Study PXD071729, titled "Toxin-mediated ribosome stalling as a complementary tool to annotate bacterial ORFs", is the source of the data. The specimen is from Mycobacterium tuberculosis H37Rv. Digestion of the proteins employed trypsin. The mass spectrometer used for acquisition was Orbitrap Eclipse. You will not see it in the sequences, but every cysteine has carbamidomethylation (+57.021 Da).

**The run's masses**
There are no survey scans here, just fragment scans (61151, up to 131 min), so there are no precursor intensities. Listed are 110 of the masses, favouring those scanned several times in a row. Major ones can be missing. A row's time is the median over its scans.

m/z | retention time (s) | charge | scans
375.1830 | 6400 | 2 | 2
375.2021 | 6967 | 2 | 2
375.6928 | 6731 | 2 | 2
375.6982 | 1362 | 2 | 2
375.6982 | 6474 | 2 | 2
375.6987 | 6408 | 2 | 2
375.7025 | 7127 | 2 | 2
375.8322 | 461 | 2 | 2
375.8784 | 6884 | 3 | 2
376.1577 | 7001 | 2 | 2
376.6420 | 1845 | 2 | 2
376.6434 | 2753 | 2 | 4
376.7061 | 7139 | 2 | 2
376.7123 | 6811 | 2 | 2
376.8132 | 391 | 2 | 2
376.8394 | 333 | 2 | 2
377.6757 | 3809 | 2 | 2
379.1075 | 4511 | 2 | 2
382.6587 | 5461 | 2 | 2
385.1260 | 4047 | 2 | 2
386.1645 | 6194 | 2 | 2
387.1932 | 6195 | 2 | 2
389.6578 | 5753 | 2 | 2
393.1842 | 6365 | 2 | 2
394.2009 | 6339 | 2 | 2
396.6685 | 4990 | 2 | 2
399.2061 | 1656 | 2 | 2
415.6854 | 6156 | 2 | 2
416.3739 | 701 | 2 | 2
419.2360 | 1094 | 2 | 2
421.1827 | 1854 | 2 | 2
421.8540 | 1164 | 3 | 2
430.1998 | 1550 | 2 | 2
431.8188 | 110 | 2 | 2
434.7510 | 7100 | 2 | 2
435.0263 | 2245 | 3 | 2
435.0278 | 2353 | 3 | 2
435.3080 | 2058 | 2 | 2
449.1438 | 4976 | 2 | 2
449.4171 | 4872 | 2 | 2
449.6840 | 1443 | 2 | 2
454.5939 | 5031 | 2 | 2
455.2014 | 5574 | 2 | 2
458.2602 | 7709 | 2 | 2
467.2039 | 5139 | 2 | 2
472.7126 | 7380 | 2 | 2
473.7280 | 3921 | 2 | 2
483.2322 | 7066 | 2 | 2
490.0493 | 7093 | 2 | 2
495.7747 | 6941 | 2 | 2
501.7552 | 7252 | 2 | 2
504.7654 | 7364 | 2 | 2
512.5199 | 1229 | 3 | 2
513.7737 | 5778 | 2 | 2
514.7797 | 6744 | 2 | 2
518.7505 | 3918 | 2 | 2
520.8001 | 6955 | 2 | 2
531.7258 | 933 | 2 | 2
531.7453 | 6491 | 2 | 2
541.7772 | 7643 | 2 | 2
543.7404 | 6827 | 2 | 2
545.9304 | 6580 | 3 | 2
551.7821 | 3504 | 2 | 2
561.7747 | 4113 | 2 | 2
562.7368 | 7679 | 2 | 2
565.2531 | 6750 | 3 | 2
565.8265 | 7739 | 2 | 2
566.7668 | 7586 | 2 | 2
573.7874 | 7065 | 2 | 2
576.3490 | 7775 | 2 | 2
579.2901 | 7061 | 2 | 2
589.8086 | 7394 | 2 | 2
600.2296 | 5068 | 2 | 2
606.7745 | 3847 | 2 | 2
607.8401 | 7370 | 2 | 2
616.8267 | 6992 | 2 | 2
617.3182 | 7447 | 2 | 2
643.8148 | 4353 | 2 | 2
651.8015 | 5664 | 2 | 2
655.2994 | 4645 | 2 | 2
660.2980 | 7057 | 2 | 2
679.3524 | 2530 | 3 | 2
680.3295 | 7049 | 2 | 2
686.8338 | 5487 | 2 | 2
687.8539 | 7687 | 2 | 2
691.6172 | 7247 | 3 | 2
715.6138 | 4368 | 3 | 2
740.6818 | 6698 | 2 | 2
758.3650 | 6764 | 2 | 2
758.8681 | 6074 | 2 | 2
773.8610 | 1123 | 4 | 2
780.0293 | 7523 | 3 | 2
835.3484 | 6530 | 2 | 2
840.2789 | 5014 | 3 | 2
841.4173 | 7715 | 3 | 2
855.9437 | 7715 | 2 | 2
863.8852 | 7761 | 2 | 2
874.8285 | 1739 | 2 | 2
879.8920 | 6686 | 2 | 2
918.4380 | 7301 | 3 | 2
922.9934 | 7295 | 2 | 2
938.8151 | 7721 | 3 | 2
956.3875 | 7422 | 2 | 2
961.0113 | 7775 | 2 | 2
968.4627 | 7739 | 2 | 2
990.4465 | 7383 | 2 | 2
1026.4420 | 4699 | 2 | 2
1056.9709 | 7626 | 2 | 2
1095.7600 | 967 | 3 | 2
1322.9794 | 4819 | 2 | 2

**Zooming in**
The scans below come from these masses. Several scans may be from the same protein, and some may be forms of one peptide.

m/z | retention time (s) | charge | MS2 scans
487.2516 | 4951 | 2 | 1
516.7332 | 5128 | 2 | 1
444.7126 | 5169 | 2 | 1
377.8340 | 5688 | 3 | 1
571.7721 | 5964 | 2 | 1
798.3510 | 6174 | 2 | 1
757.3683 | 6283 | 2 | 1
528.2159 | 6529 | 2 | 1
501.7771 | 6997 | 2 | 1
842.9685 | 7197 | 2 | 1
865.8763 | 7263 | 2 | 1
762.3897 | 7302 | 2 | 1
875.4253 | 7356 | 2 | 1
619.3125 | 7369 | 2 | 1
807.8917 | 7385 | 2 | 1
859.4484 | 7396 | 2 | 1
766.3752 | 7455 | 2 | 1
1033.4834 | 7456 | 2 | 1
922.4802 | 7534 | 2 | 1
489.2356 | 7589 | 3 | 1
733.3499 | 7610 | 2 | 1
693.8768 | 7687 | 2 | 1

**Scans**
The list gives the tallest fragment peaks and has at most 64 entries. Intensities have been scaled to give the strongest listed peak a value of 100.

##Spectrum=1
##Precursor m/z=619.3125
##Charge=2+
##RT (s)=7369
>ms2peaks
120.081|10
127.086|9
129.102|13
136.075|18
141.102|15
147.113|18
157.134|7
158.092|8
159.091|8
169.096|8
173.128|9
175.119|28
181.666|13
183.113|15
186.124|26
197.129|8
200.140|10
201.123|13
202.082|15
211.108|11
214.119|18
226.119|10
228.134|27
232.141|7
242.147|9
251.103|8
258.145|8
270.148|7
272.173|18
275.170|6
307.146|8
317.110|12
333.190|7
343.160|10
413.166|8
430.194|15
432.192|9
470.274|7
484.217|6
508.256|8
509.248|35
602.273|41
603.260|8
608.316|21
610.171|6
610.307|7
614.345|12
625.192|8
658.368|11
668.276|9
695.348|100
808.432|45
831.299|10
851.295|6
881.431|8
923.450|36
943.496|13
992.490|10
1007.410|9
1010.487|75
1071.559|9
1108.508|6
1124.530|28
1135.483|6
Fragment annotation: imm Y 136.08; y1-NH3 158.09; internal IS-CO 173.13; y1 175.12; internal IS-H2O 183.11; a2 200.14; internal IS 201.12; internal NS 202.08; b2-NH3 211.11; b2 228.13; internal NSD 317.11; b4-NH3 413.17; b4 430.19; y4 509.25; y5 608.32; precursor-H2O++ 610.31; y6 695.35; y7 808.43; y8 923.45; y9-H2O 992.49; y9 1010.49; y10 1124.53
First choice: INSDISVGNYR
Confidence in the match: 99%
Source protein: Possible conserved membrane protein (Rv0412c, P96258)

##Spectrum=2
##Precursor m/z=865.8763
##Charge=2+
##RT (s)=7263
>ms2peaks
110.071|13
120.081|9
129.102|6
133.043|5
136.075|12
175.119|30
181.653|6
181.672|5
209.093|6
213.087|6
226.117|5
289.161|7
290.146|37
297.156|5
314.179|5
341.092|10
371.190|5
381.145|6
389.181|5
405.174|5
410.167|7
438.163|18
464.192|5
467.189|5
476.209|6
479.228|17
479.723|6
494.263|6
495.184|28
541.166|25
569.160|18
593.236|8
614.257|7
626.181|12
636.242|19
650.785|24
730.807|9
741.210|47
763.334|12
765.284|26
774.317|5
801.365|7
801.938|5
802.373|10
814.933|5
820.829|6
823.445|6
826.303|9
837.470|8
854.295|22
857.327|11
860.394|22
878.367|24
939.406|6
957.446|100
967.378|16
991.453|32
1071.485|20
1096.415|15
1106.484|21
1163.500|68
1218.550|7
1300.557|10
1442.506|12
Fragment annotation: imm F 120.08; imm C(cam) 133.04; y1 175.12; b2-H2O 209.09; b4-H2O 381.15; b5-H2O 438.16; y3 464.19; y8++ 479.23; internal PPGIE 494.26; b6-H2O 495.18; y4 593.24; y6 763.33; b8 774.32; y15++ 801.37; y7 860.39; y8 957.45; y9 1071.49; y10 1218.55
First choice: EPDGGGFNPPGIECER
Confidence in the match: 99%
Source protein: Peptide synthetase (MT2448, Q7D791)

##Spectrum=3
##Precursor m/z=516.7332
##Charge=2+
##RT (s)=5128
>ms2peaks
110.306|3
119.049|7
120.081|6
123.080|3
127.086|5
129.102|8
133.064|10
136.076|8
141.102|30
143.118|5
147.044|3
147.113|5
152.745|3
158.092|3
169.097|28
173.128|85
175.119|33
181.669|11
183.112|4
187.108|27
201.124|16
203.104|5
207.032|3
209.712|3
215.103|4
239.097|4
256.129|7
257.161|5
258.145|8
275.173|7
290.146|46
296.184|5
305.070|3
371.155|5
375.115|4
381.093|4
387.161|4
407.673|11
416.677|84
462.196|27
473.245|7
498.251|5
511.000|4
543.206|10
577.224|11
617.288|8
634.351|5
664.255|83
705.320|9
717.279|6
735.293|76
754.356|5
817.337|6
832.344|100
Fragment annotation: internal PA-CO 141.10; y1-NH3 158.09; internal PA 169.10; a2 173.13; y1 175.12; b2-H2O 183.11; b2 201.12; internal PAS 256.13; y2 290.15; internal PASD 371.16; internal SDGD 375.12; y3-H2O 387.16; y8-H2O++ 407.67; y8++ 416.68; y4 462.20; internal PASDGD 543.21; y5 577.22; y6 664.26; y7-H2O 717.28; y7 735.29; y8 832.34
First choice: TVPASDGDDR
Confidence in the match: 99%
Source protein: Acyl-AMP synthetase (fadD31, I6Y7V6)

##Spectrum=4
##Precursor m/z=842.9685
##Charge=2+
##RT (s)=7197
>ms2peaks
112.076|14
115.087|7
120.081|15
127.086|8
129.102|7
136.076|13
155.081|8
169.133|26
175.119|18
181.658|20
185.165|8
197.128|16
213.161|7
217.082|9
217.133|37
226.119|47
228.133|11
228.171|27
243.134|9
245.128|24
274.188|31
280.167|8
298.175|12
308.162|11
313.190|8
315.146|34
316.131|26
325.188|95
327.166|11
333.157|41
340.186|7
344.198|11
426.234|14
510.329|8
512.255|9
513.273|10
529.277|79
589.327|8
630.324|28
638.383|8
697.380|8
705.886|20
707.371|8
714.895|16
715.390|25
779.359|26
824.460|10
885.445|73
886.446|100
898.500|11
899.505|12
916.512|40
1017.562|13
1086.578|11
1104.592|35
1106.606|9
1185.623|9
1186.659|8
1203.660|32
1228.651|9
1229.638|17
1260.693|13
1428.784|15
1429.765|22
Fragment annotation: y1 175.12; a2 185.17; b2 213.16; y2 274.19; b5 510.33; b6 638.38; b12-H2O++ 697.38; b7 824.46
First choice: LVTPVQWAMRQTVR
Confidence in the match: 60%
Other contenders: anything else - 40%
Source protein: Putative cytochrome P450 136 (cyp136, P9WPM7), if the peptide is right

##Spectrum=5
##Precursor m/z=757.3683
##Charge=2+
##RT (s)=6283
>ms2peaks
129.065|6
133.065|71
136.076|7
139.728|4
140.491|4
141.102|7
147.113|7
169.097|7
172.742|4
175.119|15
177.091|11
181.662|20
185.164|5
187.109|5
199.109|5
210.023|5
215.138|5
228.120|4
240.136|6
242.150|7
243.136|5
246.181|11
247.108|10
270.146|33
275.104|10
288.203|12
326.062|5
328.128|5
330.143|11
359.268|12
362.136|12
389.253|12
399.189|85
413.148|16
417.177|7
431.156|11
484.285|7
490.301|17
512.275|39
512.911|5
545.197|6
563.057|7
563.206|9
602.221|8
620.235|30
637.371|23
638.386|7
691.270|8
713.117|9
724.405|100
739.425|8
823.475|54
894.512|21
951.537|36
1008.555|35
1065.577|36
Fragment annotation: internal GA 129.07; imm Y 136.08; internal VS-H2O 169.10; y1 175.12; internal VS 187.11; internal TL 215.14; a2 247.11; b2 275.10; y2 288.20; b3 362.14; y3 389.25; b4-H2O 431.16; y4 490.30; b6-H2O 545.20; b6 563.21; b7-H2O 602.22; b7 620.24; y5 637.37; b8 691.27; y6 724.41; y7 823.48; y8 894.51; y9 951.54; y10 1008.56; y11 1065.58
First choice: (pyro)-QYSSGGGAVSFTTLR
Confidence in the match: 99%
Source protein: Uncharacterized protein Rv1836c (Rv1836c, P9WLQ9)

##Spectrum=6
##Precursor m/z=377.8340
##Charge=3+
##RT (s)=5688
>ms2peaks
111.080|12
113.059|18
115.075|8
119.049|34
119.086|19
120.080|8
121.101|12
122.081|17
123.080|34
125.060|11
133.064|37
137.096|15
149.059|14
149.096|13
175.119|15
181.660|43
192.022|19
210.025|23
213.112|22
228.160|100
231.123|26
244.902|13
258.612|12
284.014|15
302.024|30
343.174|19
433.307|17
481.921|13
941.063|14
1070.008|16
Fragment annotation: nothing assigned
First choice: unidentified

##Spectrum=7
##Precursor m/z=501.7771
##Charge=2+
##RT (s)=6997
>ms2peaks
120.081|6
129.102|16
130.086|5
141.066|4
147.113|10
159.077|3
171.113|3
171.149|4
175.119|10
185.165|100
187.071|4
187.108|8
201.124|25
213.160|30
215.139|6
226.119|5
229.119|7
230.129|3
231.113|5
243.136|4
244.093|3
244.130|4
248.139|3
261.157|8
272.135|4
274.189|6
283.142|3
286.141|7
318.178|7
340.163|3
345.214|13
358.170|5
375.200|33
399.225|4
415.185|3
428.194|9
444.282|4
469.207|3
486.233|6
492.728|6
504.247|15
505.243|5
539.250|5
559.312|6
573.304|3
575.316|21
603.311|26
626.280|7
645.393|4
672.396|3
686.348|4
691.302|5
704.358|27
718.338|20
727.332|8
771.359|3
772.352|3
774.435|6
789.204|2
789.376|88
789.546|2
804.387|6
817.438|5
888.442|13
Fragment annotation: y1-H2O 129.10; y1-NH3 130.09; y1 147.11; a2 201.12; b2 229.12; y7 645.39; y8 774.44
First choice: DIEAGTVAVK
Confidence in the match: 90%
Source protein: Histidine--tRNA ligase (hisS, P9WFV5)
Apparently also in the isolation window: LVADVEGGNK, 2+, precursor 501.27. Ions: b2 213.16; y2 261.16; y3 318.18; y4 375.20; b4 399.23; y6 603.31; y7 718.34; y8 789.38; y9 888.44

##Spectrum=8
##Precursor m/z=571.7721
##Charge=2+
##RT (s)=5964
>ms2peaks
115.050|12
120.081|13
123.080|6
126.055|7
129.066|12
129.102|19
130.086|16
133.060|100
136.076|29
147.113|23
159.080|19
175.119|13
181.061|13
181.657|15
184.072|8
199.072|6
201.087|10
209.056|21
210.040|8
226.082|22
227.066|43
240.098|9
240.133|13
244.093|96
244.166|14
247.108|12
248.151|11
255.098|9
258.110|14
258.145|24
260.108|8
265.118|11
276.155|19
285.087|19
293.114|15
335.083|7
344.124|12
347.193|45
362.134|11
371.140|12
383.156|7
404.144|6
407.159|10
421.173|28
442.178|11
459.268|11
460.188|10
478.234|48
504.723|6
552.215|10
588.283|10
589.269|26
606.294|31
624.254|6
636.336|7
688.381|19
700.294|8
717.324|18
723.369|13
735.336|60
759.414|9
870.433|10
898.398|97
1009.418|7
Fragment annotation: imm F 120.08; y1-H2O 129.10; y1-NH3 130.09; y1 147.11; y2 244.17; b2-H2O 255.10; y6 636.34; y7 723.37; y8 870.43
First choice: (ac)-TEFSSFSAPK
Confidence in the match: 90%
Source protein: Histidine--tRNA ligase (hisS, P9WFV5)
Apparently also in the isolation window: DQYEQMAEK, 2+, precursor 571.24. Ions: b2 244.09; y2 276.16; y3 347.19; b3 407.16; y4 478.23; y5 606.29; y6 735.34; y7 898.40

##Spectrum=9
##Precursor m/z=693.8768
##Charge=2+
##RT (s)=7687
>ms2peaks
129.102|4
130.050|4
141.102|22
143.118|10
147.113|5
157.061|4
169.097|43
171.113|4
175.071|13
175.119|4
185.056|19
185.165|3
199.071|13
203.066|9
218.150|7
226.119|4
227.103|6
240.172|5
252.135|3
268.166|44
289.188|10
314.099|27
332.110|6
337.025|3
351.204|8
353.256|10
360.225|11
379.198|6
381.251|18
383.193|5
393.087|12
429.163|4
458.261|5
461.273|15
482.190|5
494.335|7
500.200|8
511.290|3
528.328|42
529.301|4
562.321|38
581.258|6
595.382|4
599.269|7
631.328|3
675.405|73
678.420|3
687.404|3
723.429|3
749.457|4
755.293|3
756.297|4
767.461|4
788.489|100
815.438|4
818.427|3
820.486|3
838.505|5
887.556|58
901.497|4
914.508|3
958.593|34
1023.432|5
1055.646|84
Fragment annotation: y1-H2O 129.10; internal PA-CO 141.10; internal AV-CO 143.12; y1 147.11; internal PA 169.10; internal AV 171.11; a2 175.07; b2-H2O 185.06; b2 203.07; y2 218.15; internal EP 227.10; internal PAV 268.17; y3 289.19; b3-H2O 314.10; b3 332.11; y4 360.23; internal PAVI 381.25; b4 429.16; y5 461.27; b5-H2O 482.19; internal PAVIL 494.34; b5 500.20; y11++ 528.33; y6 562.32; b6-H2O 581.26; internal PAVILT 595.38; b6 599.27; y7 675.41; y8 788.49; y9 887.56; y10 958.59; y11 1055.65
First choice: DSEPAVILTTAAAK
Confidence in the match: 99%
Source protein: Acyl-AMP synthetase (fadD31, I6Y7V6)

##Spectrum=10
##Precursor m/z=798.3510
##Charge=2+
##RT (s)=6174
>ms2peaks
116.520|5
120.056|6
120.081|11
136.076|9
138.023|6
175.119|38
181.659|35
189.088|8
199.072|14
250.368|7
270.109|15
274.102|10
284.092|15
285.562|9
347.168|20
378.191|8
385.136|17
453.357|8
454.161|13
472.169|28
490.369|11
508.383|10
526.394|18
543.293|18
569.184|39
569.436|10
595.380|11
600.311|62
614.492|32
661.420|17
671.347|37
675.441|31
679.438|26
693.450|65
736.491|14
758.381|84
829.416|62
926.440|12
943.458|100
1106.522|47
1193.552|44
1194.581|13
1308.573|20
Fragment annotation: imm Y 136.08; y1 175.12; a2 189.09; b2-H2O 199.07; b3-H2O 270.11; internal SAD 274.10; y3 347.17; b4-H2O 385.14; b5-H2O 472.17; y5 543.29; y6 600.31; y7 671.35; y8 758.38; y9 829.42; y10-NH3 926.44; y10 943.46; y11 1106.52; y12 1193.55; y13 1308.57
First choice: ESADSYNASAGPVGDR
Confidence in the match: 99%
Source protein: Uncharacterized protein Rv1836c (Rv1836c, P9WLQ9)

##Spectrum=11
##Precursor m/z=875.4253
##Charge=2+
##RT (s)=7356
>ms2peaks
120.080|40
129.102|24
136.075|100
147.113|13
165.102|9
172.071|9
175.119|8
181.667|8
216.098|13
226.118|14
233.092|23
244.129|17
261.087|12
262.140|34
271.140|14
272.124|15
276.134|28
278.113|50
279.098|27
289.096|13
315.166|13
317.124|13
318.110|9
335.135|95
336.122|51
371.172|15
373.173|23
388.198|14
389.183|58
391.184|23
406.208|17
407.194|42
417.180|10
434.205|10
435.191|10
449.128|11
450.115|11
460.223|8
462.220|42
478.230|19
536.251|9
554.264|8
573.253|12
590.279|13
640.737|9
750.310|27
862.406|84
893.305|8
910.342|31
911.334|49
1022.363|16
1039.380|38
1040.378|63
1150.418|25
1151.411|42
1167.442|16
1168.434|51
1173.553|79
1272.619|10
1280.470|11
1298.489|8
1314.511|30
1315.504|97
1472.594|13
Fragment annotation: imm Y 136.08; y1 175.12; b3 216.10; b4 315.17; b5-H2O 460.22; b5 478.23; y7 862.41; y10 1173.55; y11 1272.62
First choice: SGAVYVPVDPSYPQDR
Confidence in the match: 90%
Source protein: Peptide synthetase (MT2448, Q7D791)
Apparently also in the isolation window: YNGVFQECCQAEDK, 2+, precursor 874.36. Ions: y1 147.11; y2 262.14; b2 278.11; b3 335.14; y3 391.18; b4 434.21; y4 462.22; y5 590.28; y6 750.31; y7 910.34; y8 1039.38; y9 1167.44; y10 1314.51

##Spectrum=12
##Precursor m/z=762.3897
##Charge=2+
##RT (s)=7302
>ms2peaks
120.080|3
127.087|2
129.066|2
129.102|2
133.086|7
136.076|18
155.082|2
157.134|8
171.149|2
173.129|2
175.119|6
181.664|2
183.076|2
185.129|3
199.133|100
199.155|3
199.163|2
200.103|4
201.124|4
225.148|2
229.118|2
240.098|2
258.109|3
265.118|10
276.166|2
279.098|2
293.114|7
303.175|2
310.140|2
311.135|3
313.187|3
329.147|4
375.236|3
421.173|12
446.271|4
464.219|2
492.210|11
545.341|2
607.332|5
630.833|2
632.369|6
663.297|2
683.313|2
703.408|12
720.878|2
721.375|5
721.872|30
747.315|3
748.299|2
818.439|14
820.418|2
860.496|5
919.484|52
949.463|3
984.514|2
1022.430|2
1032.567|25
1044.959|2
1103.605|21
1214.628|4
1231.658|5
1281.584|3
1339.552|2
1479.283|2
Fragment annotation: imm Y 136.08; internal AI-CO 157.13; internal VT-CO 173.13; y1 175.12; internal AI 185.13; internal QA 200.10; internal VT 201.12; internal EQ-H2O 240.10; internal EQ 258.11; a2 265.12; y2 276.17; b2 293.11; internal EQA-H2O 311.14; internal QAI 313.19; internal EQA 329.15; y3 375.24; b3 421.17; y4 446.27; b4 492.21; y5 545.34; y12-H2O++ 607.33; y6 632.37; y7 703.41; y8 818.44; y9 919.48; y10 1032.57; y11 1103.61; y12-NH3 1214.63; y12 1231.66
First choice: YEQAITDASVAVTR
Confidence in the match: 99%
Source protein: Possible conserved membrane protein (Rv0412c, P96258)

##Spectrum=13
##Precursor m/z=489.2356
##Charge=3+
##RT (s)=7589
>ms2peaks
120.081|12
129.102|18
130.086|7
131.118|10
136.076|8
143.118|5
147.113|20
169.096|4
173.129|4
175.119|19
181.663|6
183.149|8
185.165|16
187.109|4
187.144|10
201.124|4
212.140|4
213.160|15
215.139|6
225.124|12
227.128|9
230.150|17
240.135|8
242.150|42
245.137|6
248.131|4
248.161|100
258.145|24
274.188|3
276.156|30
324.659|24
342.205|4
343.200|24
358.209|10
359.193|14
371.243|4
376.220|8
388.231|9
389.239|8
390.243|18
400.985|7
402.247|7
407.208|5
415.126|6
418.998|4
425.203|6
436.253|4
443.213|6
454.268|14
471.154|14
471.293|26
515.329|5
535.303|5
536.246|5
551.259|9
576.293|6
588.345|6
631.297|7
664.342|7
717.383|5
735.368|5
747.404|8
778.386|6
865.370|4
Fragment annotation: imm F 120.08; y1 175.12; a2 187.14; b2 215.14; y2 274.19; y4 388.23; y5 535.30; y6 664.34
First choice: TLDGDQTAEFGGVR
Confidence in the match: 90%
Source protein: Protein Rv2204c (Rv2204c, P9WMN5)

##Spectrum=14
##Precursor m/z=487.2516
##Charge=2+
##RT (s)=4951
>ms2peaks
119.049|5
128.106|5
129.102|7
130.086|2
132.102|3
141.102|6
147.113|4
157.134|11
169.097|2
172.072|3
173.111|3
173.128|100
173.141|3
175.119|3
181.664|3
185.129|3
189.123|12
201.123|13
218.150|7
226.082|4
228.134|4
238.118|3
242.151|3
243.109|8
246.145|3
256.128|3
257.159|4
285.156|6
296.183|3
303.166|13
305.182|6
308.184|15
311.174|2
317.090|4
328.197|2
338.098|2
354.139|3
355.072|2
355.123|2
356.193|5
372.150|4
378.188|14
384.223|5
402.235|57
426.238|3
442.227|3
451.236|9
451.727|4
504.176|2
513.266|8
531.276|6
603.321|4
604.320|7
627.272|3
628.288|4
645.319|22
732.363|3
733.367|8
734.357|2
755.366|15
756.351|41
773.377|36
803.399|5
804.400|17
Fragment annotation: y1-H2O 129.10; y1-NH3 130.09; y1 147.11; a2 173.13; b2 201.12; y2 218.15; internal VQ 228.13; internal PSA-H2O 238.12; internal QN 243.11; internal PSA 256.13; y3 305.18; b3-H2O 311.17; internal QNE-H2O 354.14; internal QNE 372.15; y7-H2O++ 378.19; y4-H2O 384.22; y4 402.24; y5-H2O 513.27; y5 531.28; y6-NH3 628.29; y6 645.32; y7-H2O 755.37; b7 756.35; y7 773.38
First choice: TVQNEPSAK
Confidence in the match: 99%
Source protein: Protein Rv2204c (Rv2204c, P9WMN5)

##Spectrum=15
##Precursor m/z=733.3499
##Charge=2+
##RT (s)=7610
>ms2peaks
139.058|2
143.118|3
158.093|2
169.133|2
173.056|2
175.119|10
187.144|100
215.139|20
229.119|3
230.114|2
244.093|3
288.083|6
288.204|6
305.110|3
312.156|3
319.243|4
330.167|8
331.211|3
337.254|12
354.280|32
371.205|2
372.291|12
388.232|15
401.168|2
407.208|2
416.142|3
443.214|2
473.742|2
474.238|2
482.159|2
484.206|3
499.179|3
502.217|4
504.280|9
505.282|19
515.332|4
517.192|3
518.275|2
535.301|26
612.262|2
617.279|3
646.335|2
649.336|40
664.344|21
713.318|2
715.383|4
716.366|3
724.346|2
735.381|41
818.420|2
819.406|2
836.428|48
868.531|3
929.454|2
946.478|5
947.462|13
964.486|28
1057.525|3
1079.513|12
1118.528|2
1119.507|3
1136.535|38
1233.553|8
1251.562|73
Same neutral mass as scan 13, in a different charge state and at about the same time. Shared peaks include that scan's b2, y1, y4, y5 and y6.
Fragment annotation: y1-NH3 158.09; internal DG 173.06; y1 175.12; a2 187.14; b2 215.14; internal LD 229.12; internal QT 230.11; internal DQ 244.09; internal DGD 288.08; b3-H2O 312.16; b3 330.17; y3 331.21; y4-NH3 371.21; y4 388.23; internal LDGD 401.17; internal DGDQ 416.14; y9-H2O++ 473.74; y9-NH3++ 474.24; b5-H2O 484.21; b5 502.22; y5-NH3 518.28; y5 535.30; b6-H2O 612.26; y12-H2O++ 617.28; y6-H2O 646.34; y6 664.34; b7-H2O 713.32; precursor-H2O++ 724.35; y7 735.38; y8-H2O 818.42; y8-NH3 819.41; y8 836.43; y9-H2O 946.48; y9-NH3 947.46; y9 964.49; y10 1079.51; y11-H2O 1118.53; y11-NH3 1119.51; y11 1136.54; y12-H2O 1233.55; y12 1251.56
First choice: TLDGDQTAEFGGVR
Confidence in the match: 99%
Source protein: Protein Rv2204c (Rv2204c, P9WMN5)

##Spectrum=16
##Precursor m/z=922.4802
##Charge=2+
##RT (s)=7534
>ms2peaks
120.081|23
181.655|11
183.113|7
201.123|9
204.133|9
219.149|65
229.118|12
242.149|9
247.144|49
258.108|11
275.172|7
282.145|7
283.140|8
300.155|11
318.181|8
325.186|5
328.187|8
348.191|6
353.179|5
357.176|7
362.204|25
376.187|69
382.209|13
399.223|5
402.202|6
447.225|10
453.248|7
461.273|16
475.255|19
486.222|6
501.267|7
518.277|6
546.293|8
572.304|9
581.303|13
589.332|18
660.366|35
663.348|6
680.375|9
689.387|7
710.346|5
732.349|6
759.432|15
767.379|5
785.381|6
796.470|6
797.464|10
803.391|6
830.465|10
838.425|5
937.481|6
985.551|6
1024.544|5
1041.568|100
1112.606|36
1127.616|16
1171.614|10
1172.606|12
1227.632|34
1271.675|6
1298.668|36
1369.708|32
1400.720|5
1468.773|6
Fragment annotation: imm F 120.08; internal VE-CO 201.12; y2 204.13; a2 219.15; internal VE 229.12; internal VAA 242.15; b2 247.14; internal AAD 258.11; y3 275.17; internal EVA-H2O 282.15; internal APN 283.14; internal EVA 300.16; internal VEV 328.19; a3 348.19; internal VAAD 357.18; y4 362.20; b3 376.19; internal PNAV 382.21; internal VEVA 399.22; internal PNAVA 453.25; y5 461.27; b4 475.26; b5 546.29; y6-NH3 572.30; internal PNAVAQ 581.30; y6 589.33; y7 660.37; b7 732.35; y8 759.43; b8-H2O 785.38; b8 803.39; y9 830.47; y11-NH3 1024.54; y11 1041.57; y12 1112.61; y13 1227.63; y14 1298.67; y15 1369.71; y16 1468.77
First choice: FVEVAADAPNAVAQVSAGK
Confidence in the match: 99%
Source protein: Long-chain-fatty-acid--AMP ligase FadD32 (fadD32, O53580)

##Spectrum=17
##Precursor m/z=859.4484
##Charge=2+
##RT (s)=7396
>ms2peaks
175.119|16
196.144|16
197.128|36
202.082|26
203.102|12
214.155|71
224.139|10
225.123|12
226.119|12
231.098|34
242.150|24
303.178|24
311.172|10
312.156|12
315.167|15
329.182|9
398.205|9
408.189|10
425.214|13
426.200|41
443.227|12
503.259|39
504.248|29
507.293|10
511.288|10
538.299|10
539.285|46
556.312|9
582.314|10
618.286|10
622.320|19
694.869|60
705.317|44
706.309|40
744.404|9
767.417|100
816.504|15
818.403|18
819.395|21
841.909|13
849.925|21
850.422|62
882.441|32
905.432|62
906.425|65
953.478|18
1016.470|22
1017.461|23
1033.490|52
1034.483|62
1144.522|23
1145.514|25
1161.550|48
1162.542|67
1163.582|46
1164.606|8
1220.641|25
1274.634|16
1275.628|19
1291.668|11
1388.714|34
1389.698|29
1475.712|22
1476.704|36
Fragment annotation: y1 175.12; a2 203.10; internal PAG 226.12; b2 231.10; internal PVN 311.17; b3-H2O 312.16; internal DPVN 426.20; internal PAGPLA 507.29; y11++ 582.31; y14++ 694.87; y15++ 744.40; y7 767.42; y8 882.44; y9 953.48; y12 1220.64; y13-NH3 1274.63; y13-NH3 13C 1275.63; y13 1291.67; y14 1388.71
First choice: TEVPAGPLADPVNGQPR
Confidence in the match: 99%
Source protein: Uncharacterized protein Rv1836c (Rv1836c, P9WLQ9)

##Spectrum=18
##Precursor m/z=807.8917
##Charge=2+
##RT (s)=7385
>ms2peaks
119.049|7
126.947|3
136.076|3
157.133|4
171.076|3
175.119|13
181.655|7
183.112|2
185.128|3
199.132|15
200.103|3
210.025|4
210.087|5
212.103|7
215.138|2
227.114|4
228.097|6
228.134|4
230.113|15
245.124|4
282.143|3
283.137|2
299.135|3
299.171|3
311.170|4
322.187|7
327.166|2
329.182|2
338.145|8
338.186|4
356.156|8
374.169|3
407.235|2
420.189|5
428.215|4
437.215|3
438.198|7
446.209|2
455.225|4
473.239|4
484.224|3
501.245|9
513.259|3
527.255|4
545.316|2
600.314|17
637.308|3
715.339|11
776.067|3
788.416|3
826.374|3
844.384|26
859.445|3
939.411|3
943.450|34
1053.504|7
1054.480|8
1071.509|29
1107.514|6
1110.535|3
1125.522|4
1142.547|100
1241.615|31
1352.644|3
Fragment annotation: imm Y 136.08; y1 175.12; internal AQ 200.10; internal TQ-H2O 212.10; b3-H2O 228.10; internal QV 228.13; internal TQ 230.11; internal QVA 299.17; internal TQV-H2O 311.17; internal TQV 329.18; y2 338.19; b4-H2O 356.16; b4 374.17; internal AQVE 428.22; b5-H2O 455.23; b5 473.24; y3 501.25; y4 600.31; y5 715.34; y6-H2O 826.37; y6 844.38; y7 943.45; y8-H2O 1053.50; y8-NH3 1054.48; y8 1071.51; y9-NH3 1125.52; y9 1142.55; y10 1241.62; y11-NH3 1352.64
First choice: GSTQVAQVEDVYYR
Confidence in the match: 99%
Source protein: Protein translocase subunit SecF (secF, P9WGN9)

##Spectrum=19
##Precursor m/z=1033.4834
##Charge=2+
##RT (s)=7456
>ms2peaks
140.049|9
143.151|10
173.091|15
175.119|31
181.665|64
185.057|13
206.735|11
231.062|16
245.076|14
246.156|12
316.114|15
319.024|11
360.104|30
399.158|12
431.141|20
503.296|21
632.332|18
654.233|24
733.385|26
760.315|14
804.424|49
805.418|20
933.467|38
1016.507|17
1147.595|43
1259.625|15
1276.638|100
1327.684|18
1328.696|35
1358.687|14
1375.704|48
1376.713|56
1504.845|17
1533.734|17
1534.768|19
Fragment annotation: internal AT 173.09; y1 175.12; b2 231.06; internal DE 245.08; y2 246.16; internal DEA 316.11; b3 360.10; b4 431.14; y5 503.30; y6 632.33; y7 733.39; y8 804.42; y9 933.47; y10-H2O 1016.51; y11 1147.60; y12-NH3 1259.63; y12 1276.64; y13-NH3 1358.69; y13 1375.70; y13 13C 1376.71
First choice: DDEATSAVELTEATESAVAR picked at isotope +1
Confidence in the match: 99%
Source protein: Protein translocase subunit SecF (secF, P9WGN9)

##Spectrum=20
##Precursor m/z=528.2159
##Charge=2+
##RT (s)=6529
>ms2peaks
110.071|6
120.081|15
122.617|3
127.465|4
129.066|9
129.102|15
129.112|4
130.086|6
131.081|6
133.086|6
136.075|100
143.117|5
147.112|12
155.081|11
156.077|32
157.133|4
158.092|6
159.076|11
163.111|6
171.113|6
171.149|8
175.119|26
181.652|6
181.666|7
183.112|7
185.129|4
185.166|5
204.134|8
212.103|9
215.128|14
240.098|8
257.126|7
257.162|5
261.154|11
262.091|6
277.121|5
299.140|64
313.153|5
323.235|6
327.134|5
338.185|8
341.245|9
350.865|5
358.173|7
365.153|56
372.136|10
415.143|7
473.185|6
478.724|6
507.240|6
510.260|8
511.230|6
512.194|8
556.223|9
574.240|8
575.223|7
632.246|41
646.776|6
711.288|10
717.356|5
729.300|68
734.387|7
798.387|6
Fragment annotation: imm H 110.07; imm Y 136.08; internal PG 155.08; y1 156.08; internal PGG 212.10; y2 257.13; a2 299.14; b2 327.13; y3 358.17; y7++ 365.15; internal PGGC 372.14; internal PGGCT 473.19; y5 575.22; y6 632.25; y7-H2O 711.29; y7 729.30
First choice: YYPGGCTTH
Confidence in the match: 99%
Source protein: Fructose-1,6-bisphosphatase class 2 (glpX, P9WN21)

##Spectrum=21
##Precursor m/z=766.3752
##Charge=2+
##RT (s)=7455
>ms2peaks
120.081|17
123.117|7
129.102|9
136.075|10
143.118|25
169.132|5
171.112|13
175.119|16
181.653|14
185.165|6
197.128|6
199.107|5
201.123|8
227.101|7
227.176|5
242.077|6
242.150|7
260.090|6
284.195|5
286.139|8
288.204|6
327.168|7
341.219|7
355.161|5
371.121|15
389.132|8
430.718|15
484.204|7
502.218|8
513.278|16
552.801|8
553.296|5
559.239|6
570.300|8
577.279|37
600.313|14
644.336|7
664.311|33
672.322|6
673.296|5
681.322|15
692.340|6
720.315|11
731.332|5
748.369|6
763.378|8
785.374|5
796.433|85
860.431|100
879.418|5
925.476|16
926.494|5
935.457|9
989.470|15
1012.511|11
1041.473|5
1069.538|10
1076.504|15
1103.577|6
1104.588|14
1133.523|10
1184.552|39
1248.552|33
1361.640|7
Fragment annotation: a2 143.12; internal PV-CO 169.13; b2 171.11; y1 175.12; internal PV 197.13; internal EP-CO 199.11; internal EP 227.10; internal IL 227.18; internal N(deam)GS-H2O 242.08; internal N(deam)GS 260.09; b3 284.20; internal LN(deam)G 286.14; internal N(deam)GSE 389.13; y8++ 430.72; y5-CH4SO 513.28; y5 577.28; y6-CH4SO 600.31; y6 664.31; b7 672.32; y13++ 681.32; y7 763.38; y8-CH4SO 796.43; y8 860.43; y9-CH4SO 925.48; y9 989.47; y10-CH4SO 1012.51; y10 1076.50; y11 1133.52; y12-CH4SO 1184.55; y12 1248.55; y13 1361.64
First choice: GILN(deam)GSEPVSPASM(ox)R
Confidence in the match: 99%
Source protein: Long-chain-fatty-acid--AMP ligase FadD32 (fadD32, O53580)

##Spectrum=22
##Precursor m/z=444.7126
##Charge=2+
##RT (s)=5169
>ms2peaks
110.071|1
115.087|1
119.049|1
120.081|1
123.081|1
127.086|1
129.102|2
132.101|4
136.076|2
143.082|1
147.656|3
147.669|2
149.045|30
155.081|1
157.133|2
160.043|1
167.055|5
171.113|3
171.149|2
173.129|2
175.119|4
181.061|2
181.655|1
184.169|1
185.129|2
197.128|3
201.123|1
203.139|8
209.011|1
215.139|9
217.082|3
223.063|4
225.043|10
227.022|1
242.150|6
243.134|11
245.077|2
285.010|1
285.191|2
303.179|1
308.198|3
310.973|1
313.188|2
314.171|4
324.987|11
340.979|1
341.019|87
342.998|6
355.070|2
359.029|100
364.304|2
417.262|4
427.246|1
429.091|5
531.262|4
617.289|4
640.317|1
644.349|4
Fragment annotation: y1 175.12; a2 217.08; b2 245.08; y2 303.18; y4 531.26; y5 644.35
First choice: DELNNQR
Confidence in the match: 90%
Source protein: Long-chain-fatty-acid--AMP ligase FadD32 (fadD32, O53580)

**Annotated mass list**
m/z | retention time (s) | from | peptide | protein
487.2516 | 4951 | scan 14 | TVQNEPSAK | Rv2204c
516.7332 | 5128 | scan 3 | TVPASDGDDR | fadD31
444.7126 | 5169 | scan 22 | DELNNQR | fadD32
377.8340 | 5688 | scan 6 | unlabelled | -
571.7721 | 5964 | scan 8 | (ac)-TEFSSFSAPK | hisS
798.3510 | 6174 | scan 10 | ESADSYNASAGPVGDR | Rv1836c
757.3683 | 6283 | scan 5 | (pyro)-QYSSGGGAVSFTTLR | Rv1836c
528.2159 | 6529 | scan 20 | YYPGGCTTH | glpX
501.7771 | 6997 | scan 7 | DIEAGTVAVK | hisS
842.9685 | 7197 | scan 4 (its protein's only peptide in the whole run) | LVTPVQWAMRQTVR (uncertain) | cyp136, if the peptide is right (rests on one peptide)
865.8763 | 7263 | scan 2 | EPDGGGFNPPGIECER | Peptide synthetase (Q7D791)
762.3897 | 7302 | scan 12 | YEQAITDASVAVTR | Possible conserved membrane protein (P96258)
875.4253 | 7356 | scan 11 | SGAVYVPVDPSYPQDR | Peptide synthetase (Q7D791)
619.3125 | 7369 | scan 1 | INSDISVGNYR | Possible conserved membrane protein (P96258)
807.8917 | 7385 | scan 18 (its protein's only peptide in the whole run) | GSTQVAQVEDVYYR | secF (rests on one peptide)
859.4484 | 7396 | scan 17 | TEVPAGPLADPVNGQPR | Rv1836c
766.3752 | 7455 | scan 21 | GILN(deam)GSEPVSPASM(ox)R | fadD32
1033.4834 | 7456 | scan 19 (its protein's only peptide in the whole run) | DDEATSAVELTEATESAVAR picked at isotope +1 | secF (rests on one peptide)
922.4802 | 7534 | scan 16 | FVEVAADAPNAVAQVSAGK | fadD32
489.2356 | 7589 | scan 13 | TLDGDQTAEFGGVR | Rv2204c
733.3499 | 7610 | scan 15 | TLDGDQTAEFGGVR | Rv2204c
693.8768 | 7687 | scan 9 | DSEPAVILTTAAAK | fadD31

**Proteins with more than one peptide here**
- Scans 1 and 12: 2 peptides of Possible conserved membrane protein (Rv0412c, P96258). These scans cover residues 110-123 and 352-362 of its 439 residues.
- Scans 2 and 11: 2 peptides of Peptide synthetase (MT2448, Q7D791). These scans cover residues 440-455 and 617-632 of its 1787 residues.
- Scans 3 and 9: 2 peptides of Acyl-AMP synthetase (fadD31, I6Y7V6). These scans cover residues 140-153 and 537-546 of its 620 residues.
- Scans 5, 10 and 17: 3 peptides of Uncharacterized protein Rv1836c (Rv1836c, P9WLQ9). These scans cover residues 175-190, 539-555 and 566-580 of its 677 residues.
- Scans 7 and 8: 2 peptides of Histidine--tRNA ligase (hisS, P9WFV5). These scans cover residues 2-11 and 389-398 of its 423 residues.
- Scans 13, 14 and 15: 2 peptides of Protein Rv2204c (Rv2204c, P9WMN5). These scans cover residues 2-10 and 60-73 of its 118 residues.
- Scans 16, 21 and 22: 3 peptides of Long-chain-fatty-acid--AMP ligase FadD32 (fadD32, O53580). These scans cover residues 316-330 and 376-401 of its 637 residues.
- Scans 18 and 19: 2 peptides of Protein translocase subunit SecF (secF, P9WGN9). These scans cover residues 10-29 and 104-117 of its 442 residues.